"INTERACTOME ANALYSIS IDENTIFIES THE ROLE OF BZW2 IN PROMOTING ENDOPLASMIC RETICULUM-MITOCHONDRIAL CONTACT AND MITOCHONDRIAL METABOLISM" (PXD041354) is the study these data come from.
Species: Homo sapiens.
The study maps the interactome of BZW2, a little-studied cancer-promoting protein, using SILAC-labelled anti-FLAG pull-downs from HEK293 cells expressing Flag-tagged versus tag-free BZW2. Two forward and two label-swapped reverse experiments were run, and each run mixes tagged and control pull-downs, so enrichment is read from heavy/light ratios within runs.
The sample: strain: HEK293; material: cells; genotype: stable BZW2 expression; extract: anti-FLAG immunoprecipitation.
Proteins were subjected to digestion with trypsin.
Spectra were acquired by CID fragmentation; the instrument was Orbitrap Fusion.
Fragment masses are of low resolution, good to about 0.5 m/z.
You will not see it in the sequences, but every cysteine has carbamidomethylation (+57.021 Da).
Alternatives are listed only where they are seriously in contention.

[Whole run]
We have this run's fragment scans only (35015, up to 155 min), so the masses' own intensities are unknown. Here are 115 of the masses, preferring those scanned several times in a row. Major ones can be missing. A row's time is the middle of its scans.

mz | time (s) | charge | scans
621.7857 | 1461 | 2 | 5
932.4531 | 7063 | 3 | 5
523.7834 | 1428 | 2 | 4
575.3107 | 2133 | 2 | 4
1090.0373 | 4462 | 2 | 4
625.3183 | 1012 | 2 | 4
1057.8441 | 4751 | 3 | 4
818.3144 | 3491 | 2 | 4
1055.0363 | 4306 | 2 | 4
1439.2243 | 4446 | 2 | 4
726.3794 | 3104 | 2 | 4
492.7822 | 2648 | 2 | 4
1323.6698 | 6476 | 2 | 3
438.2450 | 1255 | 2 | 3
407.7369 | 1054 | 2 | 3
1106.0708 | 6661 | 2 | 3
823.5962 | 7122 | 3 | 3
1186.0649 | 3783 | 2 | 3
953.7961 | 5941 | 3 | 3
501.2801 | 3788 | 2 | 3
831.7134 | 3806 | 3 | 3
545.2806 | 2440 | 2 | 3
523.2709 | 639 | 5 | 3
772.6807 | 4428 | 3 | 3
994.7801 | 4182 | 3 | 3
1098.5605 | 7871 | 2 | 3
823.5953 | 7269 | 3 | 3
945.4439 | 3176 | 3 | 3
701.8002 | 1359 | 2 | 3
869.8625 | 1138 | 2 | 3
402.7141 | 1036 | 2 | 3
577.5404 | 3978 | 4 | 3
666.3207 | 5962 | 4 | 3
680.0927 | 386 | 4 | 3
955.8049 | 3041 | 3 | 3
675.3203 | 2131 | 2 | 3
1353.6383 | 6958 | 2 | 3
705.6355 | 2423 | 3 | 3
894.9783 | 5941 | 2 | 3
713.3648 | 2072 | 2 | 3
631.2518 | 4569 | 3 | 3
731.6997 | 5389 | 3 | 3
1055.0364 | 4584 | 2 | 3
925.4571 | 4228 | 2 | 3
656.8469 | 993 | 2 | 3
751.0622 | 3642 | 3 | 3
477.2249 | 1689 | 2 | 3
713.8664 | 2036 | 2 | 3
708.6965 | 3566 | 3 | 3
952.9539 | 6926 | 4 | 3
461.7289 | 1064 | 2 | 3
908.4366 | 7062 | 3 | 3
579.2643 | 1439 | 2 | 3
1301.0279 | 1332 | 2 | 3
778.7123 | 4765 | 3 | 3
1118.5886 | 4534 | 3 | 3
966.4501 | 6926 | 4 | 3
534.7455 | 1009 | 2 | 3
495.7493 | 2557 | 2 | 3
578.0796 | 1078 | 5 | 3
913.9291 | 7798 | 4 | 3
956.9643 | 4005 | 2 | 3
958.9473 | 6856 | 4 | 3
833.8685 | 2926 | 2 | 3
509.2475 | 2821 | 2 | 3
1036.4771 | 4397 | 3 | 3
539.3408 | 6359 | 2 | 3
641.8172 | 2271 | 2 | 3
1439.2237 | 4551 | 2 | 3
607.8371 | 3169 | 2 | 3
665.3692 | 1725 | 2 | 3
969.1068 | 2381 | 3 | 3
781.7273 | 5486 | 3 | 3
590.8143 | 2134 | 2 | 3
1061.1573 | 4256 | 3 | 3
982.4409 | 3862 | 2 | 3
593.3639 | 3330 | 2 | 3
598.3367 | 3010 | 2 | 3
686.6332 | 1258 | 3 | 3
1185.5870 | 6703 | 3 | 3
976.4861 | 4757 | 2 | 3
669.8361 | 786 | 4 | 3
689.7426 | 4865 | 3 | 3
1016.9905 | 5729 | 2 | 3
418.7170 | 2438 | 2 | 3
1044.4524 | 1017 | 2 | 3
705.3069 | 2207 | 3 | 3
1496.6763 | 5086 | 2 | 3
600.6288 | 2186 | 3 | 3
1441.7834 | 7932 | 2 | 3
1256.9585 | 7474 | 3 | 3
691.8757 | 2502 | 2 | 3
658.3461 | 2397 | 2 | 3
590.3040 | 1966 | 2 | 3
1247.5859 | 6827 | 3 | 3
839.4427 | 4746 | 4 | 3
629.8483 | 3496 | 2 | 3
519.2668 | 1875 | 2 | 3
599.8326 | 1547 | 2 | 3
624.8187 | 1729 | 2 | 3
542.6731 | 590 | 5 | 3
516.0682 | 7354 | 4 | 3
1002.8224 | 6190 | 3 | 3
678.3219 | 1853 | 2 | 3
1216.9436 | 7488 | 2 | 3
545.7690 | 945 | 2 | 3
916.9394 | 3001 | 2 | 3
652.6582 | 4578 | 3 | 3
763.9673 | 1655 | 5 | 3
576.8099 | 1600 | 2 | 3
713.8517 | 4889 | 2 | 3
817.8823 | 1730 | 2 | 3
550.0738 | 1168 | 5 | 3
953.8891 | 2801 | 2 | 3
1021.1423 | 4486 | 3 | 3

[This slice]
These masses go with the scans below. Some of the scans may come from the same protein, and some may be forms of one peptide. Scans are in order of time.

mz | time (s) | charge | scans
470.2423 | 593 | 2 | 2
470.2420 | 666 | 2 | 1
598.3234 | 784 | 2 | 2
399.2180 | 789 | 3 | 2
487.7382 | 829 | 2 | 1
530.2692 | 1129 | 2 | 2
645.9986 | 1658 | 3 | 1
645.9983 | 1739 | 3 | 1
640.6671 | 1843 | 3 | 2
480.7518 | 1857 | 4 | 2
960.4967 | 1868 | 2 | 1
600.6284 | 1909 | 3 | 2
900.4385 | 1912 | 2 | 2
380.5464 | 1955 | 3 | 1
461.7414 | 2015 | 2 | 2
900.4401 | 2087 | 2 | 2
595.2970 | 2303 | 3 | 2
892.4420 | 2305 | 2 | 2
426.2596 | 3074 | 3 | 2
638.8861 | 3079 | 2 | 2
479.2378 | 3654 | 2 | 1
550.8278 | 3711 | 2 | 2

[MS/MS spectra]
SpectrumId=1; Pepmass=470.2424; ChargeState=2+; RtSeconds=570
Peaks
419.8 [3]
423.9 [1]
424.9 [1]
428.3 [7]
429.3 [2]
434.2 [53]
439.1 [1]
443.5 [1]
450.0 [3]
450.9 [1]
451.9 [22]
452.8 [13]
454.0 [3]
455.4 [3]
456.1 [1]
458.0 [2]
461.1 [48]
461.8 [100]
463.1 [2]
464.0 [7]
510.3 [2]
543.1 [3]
Possible sequences: no peptide assigned

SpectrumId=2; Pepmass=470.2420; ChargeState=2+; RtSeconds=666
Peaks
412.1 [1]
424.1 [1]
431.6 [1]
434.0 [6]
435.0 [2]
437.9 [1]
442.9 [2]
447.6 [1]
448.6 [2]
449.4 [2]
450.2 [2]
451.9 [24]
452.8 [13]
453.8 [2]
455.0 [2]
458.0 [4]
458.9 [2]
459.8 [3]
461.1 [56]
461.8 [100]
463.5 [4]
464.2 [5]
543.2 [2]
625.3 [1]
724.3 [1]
Possible sequences: no peptide assigned

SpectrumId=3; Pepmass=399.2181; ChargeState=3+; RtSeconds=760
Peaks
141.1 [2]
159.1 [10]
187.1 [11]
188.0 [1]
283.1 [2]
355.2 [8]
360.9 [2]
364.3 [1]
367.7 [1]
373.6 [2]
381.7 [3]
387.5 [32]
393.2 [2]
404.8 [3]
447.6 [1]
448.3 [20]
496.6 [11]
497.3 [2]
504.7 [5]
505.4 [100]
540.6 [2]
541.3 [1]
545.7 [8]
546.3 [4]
Possible sequences:
- DANSVTSSLR(+10.01)K(+8.01) [99%]
Source protein: eIF5-mimic protein 1 (BZW2, Q9Y6E2)
What each peak is:
159.1 a2
187.1 b2
355.2 y6²⁺
381.7 b8²⁺
393.2 p-H2O³⁺
404.8 y7²⁺
448.3 y8²⁺
496.6 y9-H2O²⁺
505.4 y9²⁺

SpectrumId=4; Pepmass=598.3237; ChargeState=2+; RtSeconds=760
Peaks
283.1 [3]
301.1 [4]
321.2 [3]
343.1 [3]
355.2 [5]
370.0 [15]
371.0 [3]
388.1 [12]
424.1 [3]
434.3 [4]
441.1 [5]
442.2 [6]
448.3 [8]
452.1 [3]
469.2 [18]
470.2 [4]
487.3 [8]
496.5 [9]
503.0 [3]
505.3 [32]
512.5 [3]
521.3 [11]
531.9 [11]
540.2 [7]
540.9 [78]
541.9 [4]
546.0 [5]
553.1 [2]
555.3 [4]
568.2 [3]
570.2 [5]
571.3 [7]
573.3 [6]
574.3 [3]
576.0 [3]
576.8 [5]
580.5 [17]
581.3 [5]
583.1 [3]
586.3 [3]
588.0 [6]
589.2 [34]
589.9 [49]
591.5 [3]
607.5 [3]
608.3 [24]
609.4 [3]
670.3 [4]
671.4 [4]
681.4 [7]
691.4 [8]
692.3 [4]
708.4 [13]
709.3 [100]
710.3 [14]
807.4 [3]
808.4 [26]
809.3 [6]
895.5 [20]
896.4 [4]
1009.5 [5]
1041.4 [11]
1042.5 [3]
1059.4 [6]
The same neutral mass as scan 3, in a different charge state and at about the same time. Recurring here: that scan's y6²⁺, y8²⁺ and y9²⁺.
Possible sequences:
- DANSVTSSLR(+10.01)K(+8.01) [99%]
Source protein: eIF5-mimic protein 1 (BZW2, Q9Y6E2)
What each peak is:
283.1 b3-H2O
301.1 b3
321.2 y2
355.2 y6²⁺
370.0 b4-H2O
388.1 b4
434.3 y3
448.3 y8²⁺
469.2 b5-H2O
505.3 y9²⁺
521.3 y4
531.9 y10-H2O²⁺
540.9 y10²⁺
570.2 b6-H2O
589.2 p-H2O²⁺
608.3 y5
609.4 y5 13C
691.4 y6-H2O
709.3 y6
710.3 y6 13C
808.4 y7
809.3 y7 13C
895.5 y8
896.4 y8 13C
1009.5 y9
1041.4 b10
1042.5 b10 13C

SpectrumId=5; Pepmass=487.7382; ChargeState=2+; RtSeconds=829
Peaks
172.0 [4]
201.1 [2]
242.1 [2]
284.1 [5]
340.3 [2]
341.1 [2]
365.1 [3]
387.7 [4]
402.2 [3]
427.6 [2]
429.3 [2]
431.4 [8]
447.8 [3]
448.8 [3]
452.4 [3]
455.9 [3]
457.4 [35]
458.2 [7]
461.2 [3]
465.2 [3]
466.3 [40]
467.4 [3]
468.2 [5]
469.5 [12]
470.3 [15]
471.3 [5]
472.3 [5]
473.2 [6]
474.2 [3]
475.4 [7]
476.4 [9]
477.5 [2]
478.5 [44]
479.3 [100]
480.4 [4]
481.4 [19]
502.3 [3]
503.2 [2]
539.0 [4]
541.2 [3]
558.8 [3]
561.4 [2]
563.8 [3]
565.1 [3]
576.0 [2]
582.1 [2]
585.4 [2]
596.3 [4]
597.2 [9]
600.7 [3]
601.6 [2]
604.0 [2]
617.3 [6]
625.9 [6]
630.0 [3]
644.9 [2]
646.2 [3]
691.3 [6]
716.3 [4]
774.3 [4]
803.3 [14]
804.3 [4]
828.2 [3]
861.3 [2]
Possible sequences:
- (+43.01)-QSVDHFAK [85%]
Source protein: eIF5-mimic protein 1 (BZW2, Q9Y6E2)
What each peak is:
172.0 b1
242.1 b2-NH3
340.3 b3-H2O
341.1 b3-NH3
473.2 b4
474.2 b4 13C
478.5 p-H2O²⁺
502.3 y4
617.3 y5
803.3 y7
804.3 y7 13C
828.2 b7

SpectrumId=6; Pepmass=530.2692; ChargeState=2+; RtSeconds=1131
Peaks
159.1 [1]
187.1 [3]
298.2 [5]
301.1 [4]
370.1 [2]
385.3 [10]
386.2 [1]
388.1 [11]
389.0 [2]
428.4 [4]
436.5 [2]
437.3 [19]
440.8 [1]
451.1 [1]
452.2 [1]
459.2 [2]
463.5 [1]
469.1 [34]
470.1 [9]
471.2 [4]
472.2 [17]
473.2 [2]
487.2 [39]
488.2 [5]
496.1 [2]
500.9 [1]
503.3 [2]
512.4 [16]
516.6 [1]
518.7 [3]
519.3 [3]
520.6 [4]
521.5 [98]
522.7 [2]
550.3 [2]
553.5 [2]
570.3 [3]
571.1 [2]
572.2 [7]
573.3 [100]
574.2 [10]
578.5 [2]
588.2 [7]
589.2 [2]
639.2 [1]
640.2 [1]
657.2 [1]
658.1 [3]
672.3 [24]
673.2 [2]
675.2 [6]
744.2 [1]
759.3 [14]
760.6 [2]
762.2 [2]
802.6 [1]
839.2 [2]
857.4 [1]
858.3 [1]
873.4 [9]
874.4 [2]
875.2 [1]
Compared with scan 4, the neutral mass is about 136.11 Da lighter. The peaks in common include scan 4's b3 and b4. Shifted by that mass: scan 4's y3 to 298.2 (y2 here), y4 to 385.3 (y3 here), y5 to 472.2 (y4 here), y6 to 573.3 (y5 here), y7 to 672.3 (y6 here).
Possible sequences:
- DANSVTSSLR(+10.01) [99%]
Source protein: eIF5-mimic protein 1 (BZW2, Q9Y6E2)
What each peak is:
187.1 b2
298.2 y2
301.1 b3
370.1 b4-H2O
385.3 y3
386.2 y3 13C
388.1 b4
389.0 b4 13C
437.3 y8²⁺
459.2 a5
469.1 b5-H2O
472.2 y4
473.2 y4 13C
487.2 b5
488.2 b5 13C
521.5 p-H2O²⁺
570.3 b6-H2O
573.3 y5
574.2 y5 13C
588.2 b6
589.2 b6 13C
658.1 b7-NH3
672.3 y6
673.2 y6 13C
675.2 b7
759.3 y7
762.2 b8
873.4 y8
874.4 y8 13C

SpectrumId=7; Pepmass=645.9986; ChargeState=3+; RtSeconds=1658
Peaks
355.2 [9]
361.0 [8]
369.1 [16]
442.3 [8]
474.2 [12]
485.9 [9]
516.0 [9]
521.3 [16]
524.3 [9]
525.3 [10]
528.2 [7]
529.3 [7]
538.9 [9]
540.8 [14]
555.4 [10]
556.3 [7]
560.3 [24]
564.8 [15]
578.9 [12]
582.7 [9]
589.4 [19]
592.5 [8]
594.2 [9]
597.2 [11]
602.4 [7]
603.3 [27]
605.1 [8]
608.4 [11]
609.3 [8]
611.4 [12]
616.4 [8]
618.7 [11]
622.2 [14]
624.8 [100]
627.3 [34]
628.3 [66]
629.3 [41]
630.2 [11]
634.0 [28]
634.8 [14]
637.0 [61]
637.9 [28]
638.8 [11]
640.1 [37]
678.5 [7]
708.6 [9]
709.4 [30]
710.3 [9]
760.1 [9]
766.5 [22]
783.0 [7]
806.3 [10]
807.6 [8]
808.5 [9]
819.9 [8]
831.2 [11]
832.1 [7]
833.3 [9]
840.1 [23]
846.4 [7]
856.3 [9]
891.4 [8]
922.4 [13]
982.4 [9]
Against scan 4, the neutral mass is about 740.34 Da heavier. The peaks in common include that scan's y5, y6 and y10²⁺.
Possible sequences:
- AWM(+15.99)AEK(+8.01)DANSVTSSLR(+10.01)K(+8.01) [99%]
Source protein: eIF5-mimic protein 1 (BZW2, Q9Y6E2)
What each peak is:
361.0 y10³⁺
521.3 y4 or b9²⁺
540.8 y10²⁺
564.8 b10²⁺
608.4 y5
640.1 p-H2O³⁺
708.6 b13²⁺
709.4 y6
710.3 y6 13C
766.5 y14²⁺
808.5 y7 or b15²⁺
840.1 y15²⁺
856.3 b7
891.4 b16²⁺

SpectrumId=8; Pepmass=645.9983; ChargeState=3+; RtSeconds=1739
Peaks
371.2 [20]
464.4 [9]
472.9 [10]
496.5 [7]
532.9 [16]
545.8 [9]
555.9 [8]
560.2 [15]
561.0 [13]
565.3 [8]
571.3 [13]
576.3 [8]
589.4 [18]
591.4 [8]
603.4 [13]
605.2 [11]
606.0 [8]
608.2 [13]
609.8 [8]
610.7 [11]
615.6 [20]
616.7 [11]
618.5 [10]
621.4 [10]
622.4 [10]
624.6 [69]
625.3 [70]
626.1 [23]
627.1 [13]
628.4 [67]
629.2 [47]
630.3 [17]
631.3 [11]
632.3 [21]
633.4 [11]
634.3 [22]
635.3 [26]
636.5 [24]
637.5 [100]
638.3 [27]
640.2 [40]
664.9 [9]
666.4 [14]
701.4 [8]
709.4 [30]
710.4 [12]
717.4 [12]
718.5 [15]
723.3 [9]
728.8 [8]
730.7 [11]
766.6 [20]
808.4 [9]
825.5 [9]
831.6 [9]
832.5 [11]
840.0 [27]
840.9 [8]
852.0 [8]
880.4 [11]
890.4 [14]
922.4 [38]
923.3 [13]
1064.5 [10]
Same precursor as scan 7. Shared peaks include scan 7's y6, y14²⁺ and y15²⁺.
Possible sequences:
- AWM(+15.99)AEK(+8.01)DANSVTSSLR(+10.01)K(+8.01) [99%]
Source protein: eIF5-mimic protein 1 (BZW2, Q9Y6E2)
What each peak is:
371.2 b6²⁺
464.4 b8²⁺
496.5 y9-H2O²⁺
605.2 b5
640.2 p-H2O³⁺
664.9 b12²⁺
666.4 y12²⁺
709.4 y6
710.4 y6 13C
723.3 b6-H2O
766.6 y14²⁺
808.4 y7 or b15²⁺
840.0 y15²⁺

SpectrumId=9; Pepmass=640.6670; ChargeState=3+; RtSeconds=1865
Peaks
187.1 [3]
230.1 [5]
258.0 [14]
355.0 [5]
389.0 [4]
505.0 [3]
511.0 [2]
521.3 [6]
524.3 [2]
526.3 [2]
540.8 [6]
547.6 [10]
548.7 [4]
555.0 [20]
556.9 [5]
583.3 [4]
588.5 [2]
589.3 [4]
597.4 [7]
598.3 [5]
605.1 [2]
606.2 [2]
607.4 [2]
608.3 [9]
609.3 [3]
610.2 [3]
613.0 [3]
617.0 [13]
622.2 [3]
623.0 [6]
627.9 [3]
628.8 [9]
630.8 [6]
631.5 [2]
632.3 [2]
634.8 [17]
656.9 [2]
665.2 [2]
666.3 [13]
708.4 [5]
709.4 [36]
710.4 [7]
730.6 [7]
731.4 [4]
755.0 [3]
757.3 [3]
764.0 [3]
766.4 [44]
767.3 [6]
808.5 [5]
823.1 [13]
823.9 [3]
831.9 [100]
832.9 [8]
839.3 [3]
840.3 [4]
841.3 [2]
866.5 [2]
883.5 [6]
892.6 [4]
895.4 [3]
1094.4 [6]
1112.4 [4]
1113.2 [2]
Compared with scan 8, the neutral mass is about 15.99 Da lighter. Recurring here: that scan's y6, y12²⁺ and y14²⁺. Moved by the same mass, divided by the ion's charge: scan 8's b12²⁺ to 656.9, y15²⁺ to 831.9.
Possible sequences:
- AWMAEK(+8.01)DANSVTSSLR(+10.01)K(+8.01) [99%]
Source protein: eIF5-mimic protein 1 (BZW2, Q9Y6E2)
What each peak is:
230.1 a2
258.0 b2
389.0 b3
521.3 y4
540.8 y10²⁺
547.6 b10-H2O²⁺
555.0 y15³⁺
556.9 b10²⁺
608.3 y5
609.3 y5 13C
617.0 y16³⁺
634.8 p-H2O³⁺
656.9 b12²⁺
666.3 y12²⁺
709.4 y6
710.4 y6 13C
766.4 y14²⁺
808.5 y7
823.1 y15-H2O²⁺
831.9 y15²⁺
840.3 b7
841.3 b7 13C
895.4 y8
1112.4 b10
1113.2 b10 13C

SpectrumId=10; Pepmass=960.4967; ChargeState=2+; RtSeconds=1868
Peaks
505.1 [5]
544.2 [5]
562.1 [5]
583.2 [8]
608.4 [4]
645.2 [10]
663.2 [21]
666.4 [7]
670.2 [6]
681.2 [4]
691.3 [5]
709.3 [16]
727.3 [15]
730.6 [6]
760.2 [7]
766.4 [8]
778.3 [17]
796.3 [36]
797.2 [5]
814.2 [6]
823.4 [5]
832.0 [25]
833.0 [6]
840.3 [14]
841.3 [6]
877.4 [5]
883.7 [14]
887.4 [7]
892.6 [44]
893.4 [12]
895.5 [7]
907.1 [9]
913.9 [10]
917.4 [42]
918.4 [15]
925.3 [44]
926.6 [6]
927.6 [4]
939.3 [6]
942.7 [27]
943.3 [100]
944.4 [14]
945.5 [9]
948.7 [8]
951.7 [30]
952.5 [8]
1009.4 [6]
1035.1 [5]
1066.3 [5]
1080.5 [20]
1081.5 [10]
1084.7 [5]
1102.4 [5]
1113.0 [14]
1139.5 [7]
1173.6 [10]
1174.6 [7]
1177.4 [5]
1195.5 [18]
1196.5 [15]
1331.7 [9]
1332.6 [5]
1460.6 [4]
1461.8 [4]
The same neutral mass as scan 9, at another charge and at about the same time. Shared peaks include that scan's b7, y5, y6, y8, y12²⁺, y14²⁺ and y15²⁺.
Possible sequences:
- AWMAEK(+8.01)DANSVTSSLR(+10.01)K(+8.01) [99%]
Source protein: eIF5-mimic protein 1 (BZW2, Q9Y6E2)
What each peak is:
608.4 y5
666.4 y12²⁺
709.3 y6
766.4 y14²⁺
832.0 y15²⁺
840.3 b7
841.3 b7 13C
877.4 y8-H2O
883.7 b16²⁺
895.5 y8
925.3 y16²⁺
951.7 p-H2O²⁺
1009.4 y9
1080.5 y10
1081.5 y10 13C
1195.5 y11
1196.5 y11 13C
1331.7 y12
1332.6 y12 13C
1460.6 y13
1461.8 y13 13C

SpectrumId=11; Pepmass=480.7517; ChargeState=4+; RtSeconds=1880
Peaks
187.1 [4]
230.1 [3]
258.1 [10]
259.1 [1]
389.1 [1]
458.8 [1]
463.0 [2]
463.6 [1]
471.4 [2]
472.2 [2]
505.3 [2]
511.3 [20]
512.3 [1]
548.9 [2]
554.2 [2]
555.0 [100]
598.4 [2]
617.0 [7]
Same neutral mass as scan 9, in a different charge state and at about the same time. Recurring here: that scan's b2, y15³⁺ and y16³⁺.
Possible sequences:
- AWMAEK(+8.01)DANSVTSSLR(+10.01)K(+8.01) [90%]
Source protein: eIF5-mimic protein 1 (BZW2, Q9Y6E2)
What each peak is:
230.1 a2
258.1 b2
511.3 y14³⁺
555.0 y15³⁺
617.0 y16³⁺

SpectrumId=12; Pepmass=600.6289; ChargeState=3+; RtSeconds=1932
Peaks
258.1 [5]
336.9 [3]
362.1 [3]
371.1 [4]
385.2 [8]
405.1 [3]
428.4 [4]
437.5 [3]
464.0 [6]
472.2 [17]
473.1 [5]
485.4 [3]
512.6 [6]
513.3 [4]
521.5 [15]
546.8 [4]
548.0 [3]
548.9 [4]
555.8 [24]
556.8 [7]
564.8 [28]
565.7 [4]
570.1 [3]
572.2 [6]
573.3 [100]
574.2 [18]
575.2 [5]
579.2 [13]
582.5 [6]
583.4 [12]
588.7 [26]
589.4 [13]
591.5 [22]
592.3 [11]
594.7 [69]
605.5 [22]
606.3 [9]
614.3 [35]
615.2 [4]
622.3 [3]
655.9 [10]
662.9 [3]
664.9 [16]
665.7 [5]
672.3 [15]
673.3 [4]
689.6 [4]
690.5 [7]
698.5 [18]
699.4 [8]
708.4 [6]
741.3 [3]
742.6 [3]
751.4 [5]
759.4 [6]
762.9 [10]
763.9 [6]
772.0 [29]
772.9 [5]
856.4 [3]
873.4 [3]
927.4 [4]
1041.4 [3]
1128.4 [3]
Compared with scan 8, the neutral mass is about 136.11 Da lighter. The peaks in common include scan 8's b12²⁺. Shifted by that mass, divided by the ion's charge: that scan's y6 to 573.3 (y5 here), y14²⁺ to 698.5 (y13²⁺ here), y15²⁺ to 772.0 (y14²⁺ here).
Possible sequences:
- AWM(+15.99)AEK(+8.01)DANSVTSSLR(+10.01) [99%]
Source protein: eIF5-mimic protein 1 (BZW2, Q9Y6E2)
What each peak is:
258.1 b2
385.2 y3
405.1 b3
472.2 y4
473.1 y4 13C
521.5 b9²⁺ or y10-H2O²⁺
555.8 b10-H2O²⁺
564.8 b10²⁺
573.3 y5
574.2 y5 13C
589.4 y11-H2O²⁺
594.7 p-H2O³⁺
605.5 b11-H2O²⁺
614.3 b11²⁺
655.9 b12-H2O²⁺
662.9 y12²⁺
664.9 b12²⁺
672.3 y6
673.3 y6 13C
698.5 y13²⁺
708.4 b13²⁺
759.4 y7
762.9 y14-H2O²⁺
772.0 y14²⁺
873.4 y8
927.4 b8
1041.4 b9
1128.4 b10

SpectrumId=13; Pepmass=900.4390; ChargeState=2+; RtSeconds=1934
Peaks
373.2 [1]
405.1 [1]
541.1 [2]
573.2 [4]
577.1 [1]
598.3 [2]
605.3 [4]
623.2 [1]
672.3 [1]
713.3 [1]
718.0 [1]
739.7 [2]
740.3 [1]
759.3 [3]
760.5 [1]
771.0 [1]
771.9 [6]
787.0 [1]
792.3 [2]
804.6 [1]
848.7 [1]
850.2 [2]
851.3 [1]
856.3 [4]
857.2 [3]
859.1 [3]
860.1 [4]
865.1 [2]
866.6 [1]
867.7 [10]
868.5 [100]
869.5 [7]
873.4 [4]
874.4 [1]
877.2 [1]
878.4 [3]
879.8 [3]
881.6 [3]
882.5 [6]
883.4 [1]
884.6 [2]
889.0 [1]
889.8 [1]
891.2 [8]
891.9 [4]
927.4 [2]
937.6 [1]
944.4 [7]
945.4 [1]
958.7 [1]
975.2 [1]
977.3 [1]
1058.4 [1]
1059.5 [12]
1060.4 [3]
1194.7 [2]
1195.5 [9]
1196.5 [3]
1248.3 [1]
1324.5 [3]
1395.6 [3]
The same neutral mass as scan 12, in a different charge state and at about the same time. The peaks in common include that scan's y5, y6, y7, y8 and y14²⁺.
Possible sequences:
- AWM(+15.99)AEK(+8.01)DANSVTSSLR(+10.01) [99%]
Source protein: eIF5-mimic protein 1 (BZW2, Q9Y6E2)
What each peak is:
573.2 y5
605.3 b5
672.3 y6
759.3 y7
771.9 y14²⁺
856.3 b7
857.2 b7 13C
873.4 y8
874.4 y8 13C
944.4 y9
945.4 y9 13C
1059.5 y10
1060.4 y10 13C
1195.5 y11
1196.5 y11 13C
1324.5 y12
1395.6 y13

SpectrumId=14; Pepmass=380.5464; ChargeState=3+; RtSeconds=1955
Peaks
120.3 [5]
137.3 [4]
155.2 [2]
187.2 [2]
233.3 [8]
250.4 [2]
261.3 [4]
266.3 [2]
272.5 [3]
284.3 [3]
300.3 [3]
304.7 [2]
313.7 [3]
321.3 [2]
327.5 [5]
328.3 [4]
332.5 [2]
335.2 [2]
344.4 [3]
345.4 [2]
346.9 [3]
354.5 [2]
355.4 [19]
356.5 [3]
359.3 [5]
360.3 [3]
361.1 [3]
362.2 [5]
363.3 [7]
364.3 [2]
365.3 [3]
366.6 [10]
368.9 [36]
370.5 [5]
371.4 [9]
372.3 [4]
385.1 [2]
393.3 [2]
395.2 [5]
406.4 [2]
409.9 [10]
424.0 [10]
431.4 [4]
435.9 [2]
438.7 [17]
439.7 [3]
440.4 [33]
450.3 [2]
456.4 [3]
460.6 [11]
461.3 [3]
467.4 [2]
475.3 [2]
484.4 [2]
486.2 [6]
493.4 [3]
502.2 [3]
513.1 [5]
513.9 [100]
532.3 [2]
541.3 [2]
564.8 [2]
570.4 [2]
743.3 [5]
Possible sequences:
- LFK(+8.01)AWMAEK(+8.01) [99%]
Source protein: eIF5-mimic protein 1 (BZW2, Q9Y6E2)
What each peak is:
233.3 a2
261.3 b2
284.3 y2
355.4 y3
356.5 y3 13C
393.3 b6²⁺
440.4 y7²⁺
486.2 y4
493.4 b8²⁺
513.9 y8²⁺
743.3 y6

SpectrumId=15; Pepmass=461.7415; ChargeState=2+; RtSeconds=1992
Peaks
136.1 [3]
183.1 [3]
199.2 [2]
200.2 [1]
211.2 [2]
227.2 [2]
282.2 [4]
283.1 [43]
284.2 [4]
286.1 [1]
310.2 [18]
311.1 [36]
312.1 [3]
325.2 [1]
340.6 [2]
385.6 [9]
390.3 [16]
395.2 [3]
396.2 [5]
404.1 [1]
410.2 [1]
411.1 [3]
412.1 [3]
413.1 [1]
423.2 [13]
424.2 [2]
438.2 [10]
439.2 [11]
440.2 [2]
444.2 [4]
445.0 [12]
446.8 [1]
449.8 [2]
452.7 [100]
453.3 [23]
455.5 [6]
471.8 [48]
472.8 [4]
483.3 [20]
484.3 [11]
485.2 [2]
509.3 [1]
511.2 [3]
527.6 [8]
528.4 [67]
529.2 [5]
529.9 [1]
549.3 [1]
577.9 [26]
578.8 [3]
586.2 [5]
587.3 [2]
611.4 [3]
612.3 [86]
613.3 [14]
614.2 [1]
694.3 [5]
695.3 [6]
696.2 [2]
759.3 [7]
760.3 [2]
Possible sequences:
- YFTDAGLK(+8.01) [98%]
Source protein: eIF5-mimic protein 1 (BZW2, Q9Y6E2)
What each peak is:
283.1 a2
311.1 b2
325.2 y3
396.2 y4
412.1 b3
452.7 p-H2O²⁺
511.2 y5
612.3 y6
613.3 y6 13C
759.3 y7
760.3 y7 13C

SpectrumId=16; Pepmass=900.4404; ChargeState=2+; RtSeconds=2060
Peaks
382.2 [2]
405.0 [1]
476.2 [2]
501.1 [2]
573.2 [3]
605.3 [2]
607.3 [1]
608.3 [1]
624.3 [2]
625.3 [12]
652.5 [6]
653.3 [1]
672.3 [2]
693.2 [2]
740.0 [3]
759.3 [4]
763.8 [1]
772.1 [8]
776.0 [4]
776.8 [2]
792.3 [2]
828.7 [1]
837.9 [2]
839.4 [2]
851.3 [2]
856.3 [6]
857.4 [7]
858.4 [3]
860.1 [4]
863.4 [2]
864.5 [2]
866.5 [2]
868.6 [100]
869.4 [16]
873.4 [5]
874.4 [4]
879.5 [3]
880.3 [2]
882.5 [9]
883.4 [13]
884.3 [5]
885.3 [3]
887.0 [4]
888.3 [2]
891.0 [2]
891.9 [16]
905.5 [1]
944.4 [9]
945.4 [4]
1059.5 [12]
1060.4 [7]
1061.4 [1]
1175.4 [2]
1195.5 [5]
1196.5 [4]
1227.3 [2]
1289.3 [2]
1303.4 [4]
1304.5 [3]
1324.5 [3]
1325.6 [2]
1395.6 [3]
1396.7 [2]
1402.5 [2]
The same neutral mass as scan 12, in a different charge state, but 2 min later. Shared peaks include that scan's y5, y6, y7, y8 and y14²⁺.
Possible sequences:
- AWM(+15.99)AEK(+8.01)DANSVTSSLR(+10.01) [98%]
Source protein: eIF5-mimic protein 1 (BZW2, Q9Y6E2)
What each peak is:
476.2 b4
573.2 y5
672.3 y6
759.3 y7
772.1 y14²⁺
856.3 b7
873.4 y8
944.4 y9
945.4 y9 13C
1059.5 y10
1060.4 y10 13C
1195.5 y11
1196.5 y11 13C
1324.5 y12
1325.6 y12 13C
1395.6 y13
1396.7 y13 13C

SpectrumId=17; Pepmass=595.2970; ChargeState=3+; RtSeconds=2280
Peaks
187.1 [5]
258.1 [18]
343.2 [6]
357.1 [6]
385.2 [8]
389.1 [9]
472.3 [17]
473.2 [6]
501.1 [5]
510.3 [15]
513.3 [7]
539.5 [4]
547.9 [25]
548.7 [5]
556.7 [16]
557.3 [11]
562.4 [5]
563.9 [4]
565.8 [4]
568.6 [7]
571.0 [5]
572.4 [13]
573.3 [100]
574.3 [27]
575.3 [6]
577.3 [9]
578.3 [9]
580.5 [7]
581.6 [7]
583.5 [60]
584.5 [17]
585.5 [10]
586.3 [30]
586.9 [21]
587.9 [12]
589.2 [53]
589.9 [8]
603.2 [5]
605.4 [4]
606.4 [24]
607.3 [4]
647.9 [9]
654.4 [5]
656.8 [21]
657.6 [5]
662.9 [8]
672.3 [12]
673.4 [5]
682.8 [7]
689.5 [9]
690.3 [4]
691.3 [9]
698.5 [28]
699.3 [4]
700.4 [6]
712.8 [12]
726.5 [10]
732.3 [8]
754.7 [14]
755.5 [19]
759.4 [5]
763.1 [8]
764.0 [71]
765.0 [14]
Relative to scan 13, the neutral mass is about 15.99 Da lighter. The peaks in common include scan 13's y5, y6 and y7. Moved by the same mass, divided by the ion's charge: scan 13's b5 to 589.2, y14²⁺ to 764.0.
Possible sequences:
- AWMAEK(+8.01)DANSVTSSLR(+10.01) [99%]
Source protein: eIF5-mimic protein 1 (BZW2, Q9Y6E2)
What each peak is:
258.1 b2
385.2 y3
389.1 b3
472.3 y4
473.2 y4 13C
513.3 b9²⁺
547.9 b10-H2O²⁺
556.7 b10²⁺
573.3 y5
574.3 y5 13C
589.2 b5
606.4 b11²⁺
647.9 b12-H2O²⁺
656.8 b12²⁺
662.9 y12²⁺
672.3 y6
673.4 y6 13C
689.5 y13-H2O²⁺
691.3 b13-H2O²⁺
698.5 y13²⁺
700.4 b13²⁺
759.4 y7
764.0 y14²⁺

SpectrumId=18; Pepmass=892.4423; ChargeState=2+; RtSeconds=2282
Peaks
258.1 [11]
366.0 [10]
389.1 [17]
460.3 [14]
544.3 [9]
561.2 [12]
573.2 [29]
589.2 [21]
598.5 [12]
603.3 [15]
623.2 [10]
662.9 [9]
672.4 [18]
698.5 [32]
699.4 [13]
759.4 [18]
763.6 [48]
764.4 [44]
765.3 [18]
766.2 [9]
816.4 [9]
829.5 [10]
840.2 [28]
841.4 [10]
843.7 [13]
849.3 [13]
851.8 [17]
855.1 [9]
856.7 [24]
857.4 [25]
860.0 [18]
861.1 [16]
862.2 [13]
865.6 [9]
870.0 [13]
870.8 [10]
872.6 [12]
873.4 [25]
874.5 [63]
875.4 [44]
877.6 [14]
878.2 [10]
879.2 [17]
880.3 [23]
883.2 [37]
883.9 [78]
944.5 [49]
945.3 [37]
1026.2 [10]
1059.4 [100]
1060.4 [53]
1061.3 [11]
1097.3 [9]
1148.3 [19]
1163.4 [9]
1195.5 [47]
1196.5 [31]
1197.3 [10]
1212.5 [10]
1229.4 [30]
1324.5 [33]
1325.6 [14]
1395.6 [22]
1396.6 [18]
The same neutral mass as scan 17, in a different charge state and at about the same time. The peaks in common include scan 17's b2, b3, b5, y5, y6, y7, y12²⁺ and y13²⁺.
Possible sequences:
- AWMAEK(+8.01)DANSVTSSLR(+10.01) [99%]
Source protein: eIF5-mimic protein 1 (BZW2, Q9Y6E2)
What each peak is:
258.1 b2
389.1 b3
460.3 b4
561.2 a5
573.2 y5
589.2 b5
598.5 y11²⁺
662.9 y12²⁺
672.4 y6
698.5 y13²⁺
759.4 y7
840.2 b7
841.4 b7 13C
873.4 y8
883.2 p-H2O²⁺
944.5 y9
945.3 y9 13C
1059.4 y10
1060.4 y10 13C
1195.5 y11
1196.5 y11 13C
1324.5 y12
1325.6 y12 13C
1395.6 y13
1396.6 y13 13C

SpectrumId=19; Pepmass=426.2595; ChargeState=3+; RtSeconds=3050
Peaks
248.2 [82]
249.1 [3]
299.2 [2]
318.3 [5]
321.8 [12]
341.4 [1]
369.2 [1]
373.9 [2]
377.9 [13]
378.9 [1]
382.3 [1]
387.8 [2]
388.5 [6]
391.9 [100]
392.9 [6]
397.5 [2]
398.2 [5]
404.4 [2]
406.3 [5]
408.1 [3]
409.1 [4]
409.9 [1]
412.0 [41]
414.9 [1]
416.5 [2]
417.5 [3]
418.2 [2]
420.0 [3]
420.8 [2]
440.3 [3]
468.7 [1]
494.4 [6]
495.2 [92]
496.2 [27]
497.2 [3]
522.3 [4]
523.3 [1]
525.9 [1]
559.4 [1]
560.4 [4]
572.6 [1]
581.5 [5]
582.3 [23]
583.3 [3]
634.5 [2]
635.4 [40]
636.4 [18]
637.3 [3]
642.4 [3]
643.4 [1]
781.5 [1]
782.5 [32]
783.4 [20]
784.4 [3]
Possible sequences:
- R(+10.01)LLELFPVNR(+10.01) [99%]
Source protein: eIF5-mimic protein 1 (BZW2, Q9Y6E2)
What each peak is:
248.2 y4²⁺
318.3 b5²⁺
321.8 y5²⁺
391.9 b6²⁺
398.2 y3
440.3 b7²⁺
495.2 y4
496.2 y4 13C
522.3 b4
523.3 b4 13C
635.4 b5
636.4 b5 13C
642.4 y5
643.4 y5 13C
782.5 b6
783.4 b6 13C

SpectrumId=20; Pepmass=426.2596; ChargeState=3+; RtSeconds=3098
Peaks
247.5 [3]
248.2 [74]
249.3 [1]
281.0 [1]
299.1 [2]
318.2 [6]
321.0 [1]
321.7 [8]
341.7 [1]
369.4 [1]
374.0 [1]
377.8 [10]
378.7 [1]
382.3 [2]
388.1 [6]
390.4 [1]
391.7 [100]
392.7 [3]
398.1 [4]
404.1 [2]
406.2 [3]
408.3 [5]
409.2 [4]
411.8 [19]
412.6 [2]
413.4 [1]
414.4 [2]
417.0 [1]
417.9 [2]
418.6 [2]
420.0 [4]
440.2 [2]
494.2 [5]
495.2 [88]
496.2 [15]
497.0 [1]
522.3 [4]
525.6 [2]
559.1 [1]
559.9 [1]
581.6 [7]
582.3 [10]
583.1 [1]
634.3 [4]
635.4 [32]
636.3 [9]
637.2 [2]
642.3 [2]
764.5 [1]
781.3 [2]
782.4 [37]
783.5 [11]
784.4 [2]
The same precursor as scan 19. Shared peaks include scan 19's b5²⁺, b6, b6²⁺, y3, y4, y4²⁺, y5 and y5²⁺.
Possible sequences:
- R(+10.01)LLELFPVNR(+10.01) [99%]
Source protein: eIF5-mimic protein 1 (BZW2, Q9Y6E2)
What each peak is:
248.2 y4²⁺
318.2 b5²⁺
321.7 y5²⁺
391.7 b6²⁺
398.1 y3
494.2 a4
495.2 y4
496.2 y4 13C
522.3 b4
635.4 b5
636.3 b5 13C
642.3 y5
782.4 b6
783.5 b6 13C

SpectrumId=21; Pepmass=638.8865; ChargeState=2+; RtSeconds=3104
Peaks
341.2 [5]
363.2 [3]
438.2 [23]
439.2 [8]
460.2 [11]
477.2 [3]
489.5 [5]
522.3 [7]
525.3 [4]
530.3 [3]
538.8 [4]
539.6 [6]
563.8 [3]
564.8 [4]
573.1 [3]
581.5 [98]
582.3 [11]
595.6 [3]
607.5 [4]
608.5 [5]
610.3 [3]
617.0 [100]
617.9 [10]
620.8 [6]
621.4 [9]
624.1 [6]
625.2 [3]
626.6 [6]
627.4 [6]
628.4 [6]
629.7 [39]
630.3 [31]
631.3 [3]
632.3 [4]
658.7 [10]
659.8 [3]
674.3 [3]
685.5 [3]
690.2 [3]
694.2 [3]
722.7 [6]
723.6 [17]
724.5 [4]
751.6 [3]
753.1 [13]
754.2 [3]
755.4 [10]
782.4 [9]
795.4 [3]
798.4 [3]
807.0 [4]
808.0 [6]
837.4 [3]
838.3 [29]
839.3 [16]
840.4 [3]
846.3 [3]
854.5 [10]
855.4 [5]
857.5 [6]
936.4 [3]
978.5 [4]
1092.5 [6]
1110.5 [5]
Possible sequences:
- R(+10.01)LLELFPVNR(+10.01) [90%]
Source protein: eIF5-mimic protein 1 (BZW2, Q9Y6E2)
What each peak is:
477.2 y4-H2O
522.3 b4
629.7 p-H2O²⁺
755.4 y6
782.4 b6
978.5 b8
1110.5 y9

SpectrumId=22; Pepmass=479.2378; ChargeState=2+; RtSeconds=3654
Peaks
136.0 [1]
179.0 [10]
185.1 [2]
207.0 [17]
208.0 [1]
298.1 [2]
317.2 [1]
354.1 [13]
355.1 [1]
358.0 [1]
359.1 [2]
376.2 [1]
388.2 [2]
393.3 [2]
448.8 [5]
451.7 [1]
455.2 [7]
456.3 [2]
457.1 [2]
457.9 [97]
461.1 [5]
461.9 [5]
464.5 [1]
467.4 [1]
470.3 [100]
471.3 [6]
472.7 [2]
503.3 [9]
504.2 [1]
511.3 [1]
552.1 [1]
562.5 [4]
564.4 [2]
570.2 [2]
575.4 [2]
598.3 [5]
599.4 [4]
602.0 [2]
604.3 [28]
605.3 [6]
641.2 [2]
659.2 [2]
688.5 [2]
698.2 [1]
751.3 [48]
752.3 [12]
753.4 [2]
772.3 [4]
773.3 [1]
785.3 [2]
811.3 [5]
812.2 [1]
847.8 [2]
Possible sequences:
- (+43.01)-YFTDAGLK [90%]
Source protein: eIF5-mimic protein 1 (BZW2, Q9Y6E2)
What each peak is:
179.0 a1
207.0 b1
317.2 y3
354.1 b2
355.1 b2 13C
388.2 y4
455.2 b3
456.3 b3 13C
470.3 p-H2O²⁺
503.3 y5
504.2 y5 13C
570.2 b4
604.3 y6
605.3 y6 13C
641.2 b5
751.3 y7
752.3 y7 13C
811.3 b7
812.2 b7 13C

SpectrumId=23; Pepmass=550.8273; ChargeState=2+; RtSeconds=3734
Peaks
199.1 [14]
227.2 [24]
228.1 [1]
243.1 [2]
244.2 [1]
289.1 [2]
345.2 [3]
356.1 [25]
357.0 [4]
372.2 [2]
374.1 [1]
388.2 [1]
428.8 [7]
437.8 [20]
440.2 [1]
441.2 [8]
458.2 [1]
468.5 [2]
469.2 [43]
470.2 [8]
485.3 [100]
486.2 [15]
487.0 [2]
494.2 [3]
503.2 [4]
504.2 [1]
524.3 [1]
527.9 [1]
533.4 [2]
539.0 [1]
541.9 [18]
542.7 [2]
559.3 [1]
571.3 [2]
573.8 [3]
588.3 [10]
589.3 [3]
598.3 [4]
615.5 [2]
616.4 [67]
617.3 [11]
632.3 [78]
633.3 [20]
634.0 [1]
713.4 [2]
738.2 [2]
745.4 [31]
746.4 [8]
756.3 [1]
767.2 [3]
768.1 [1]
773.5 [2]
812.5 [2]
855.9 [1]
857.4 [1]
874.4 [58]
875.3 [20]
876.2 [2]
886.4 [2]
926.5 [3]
Possible sequences:
- LLELFPVNR [99%]
Source protein: eIF5-mimic protein 1 (BZW2, Q9Y6E2)
What each peak is:
199.1 a2
227.2 b2
243.1 y4²⁺
356.1 b3
357.0 b3 13C
428.8 y7-H2O²⁺
437.8 y7²⁺
441.2 a4
469.2 b4
470.2 b4 13C
485.3 y4
486.2 y4 13C
494.2 y8²⁺
541.9 p-H2O²⁺
588.3 a5
598.3 b5-H2O
616.4 b5
617.3 b5 13C
632.3 y5
633.3 y5 13C
745.4 y6
746.4 y6 13C
874.4 y7
875.3 y7 13C
926.5 b8

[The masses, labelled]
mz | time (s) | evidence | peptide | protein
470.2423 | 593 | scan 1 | unassigned | -
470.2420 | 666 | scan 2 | unassigned | -
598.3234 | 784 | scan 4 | DANSVTSSLR(+10.01)K(+8.01) | BZW2
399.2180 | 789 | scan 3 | DANSVTSSLR(+10.01)K(+8.01) | BZW2
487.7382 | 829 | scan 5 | (+43.01)-QSVDHFAK | BZW2
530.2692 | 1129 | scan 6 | DANSVTSSLR(+10.01) | BZW2
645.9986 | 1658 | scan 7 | AWM(+15.99)AEK(+8.01)DANSVTSSLR(+10.01)K(+8.01) | BZW2
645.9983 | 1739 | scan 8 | AWM(+15.99)AEK(+8.01)DANSVTSSLR(+10.01)K(+8.01) | BZW2
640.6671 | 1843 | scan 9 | AWMAEK(+8.01)DANSVTSSLR(+10.01)K(+8.01) | BZW2
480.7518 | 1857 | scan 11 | AWMAEK(+8.01)DANSVTSSLR(+10.01)K(+8.01) | BZW2
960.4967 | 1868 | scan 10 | AWMAEK(+8.01)DANSVTSSLR(+10.01)K(+8.01) | BZW2
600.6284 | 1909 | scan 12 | AWM(+15.99)AEK(+8.01)DANSVTSSLR(+10.01) | BZW2
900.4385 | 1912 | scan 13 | AWM(+15.99)AEK(+8.01)DANSVTSSLR(+10.01) | BZW2
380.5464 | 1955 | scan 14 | LFK(+8.01)AWMAEK(+8.01) | BZW2
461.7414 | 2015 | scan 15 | YFTDAGLK(+8.01) | BZW2
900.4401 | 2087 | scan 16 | AWM(+15.99)AEK(+8.01)DANSVTSSLR(+10.01) | BZW2
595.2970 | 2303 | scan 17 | AWMAEK(+8.01)DANSVTSSLR(+10.01) | BZW2
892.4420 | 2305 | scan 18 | AWMAEK(+8.01)DANSVTSSLR(+10.01) | BZW2
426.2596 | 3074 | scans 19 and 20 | R(+10.01)LLELFPVNR(+10.01) | BZW2
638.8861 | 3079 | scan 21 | R(+10.01)LLELFPVNR(+10.01) | BZW2
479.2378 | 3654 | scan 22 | (+43.01)-YFTDAGLK | BZW2
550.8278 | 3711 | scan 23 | LLELFPVNR | BZW2

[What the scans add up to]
- Scans 3, 4, 5, 6, 7, 8, 9, 10, 11, 12, 13, 14, 15, 16, 17, 18, 19, 20, 21, 22 and 23: 9 peptides of eIF5-mimic protein 1 (BZW2, Q9Y6E2). These scans cover residues 190-209 and 215-240 of its 419 residues.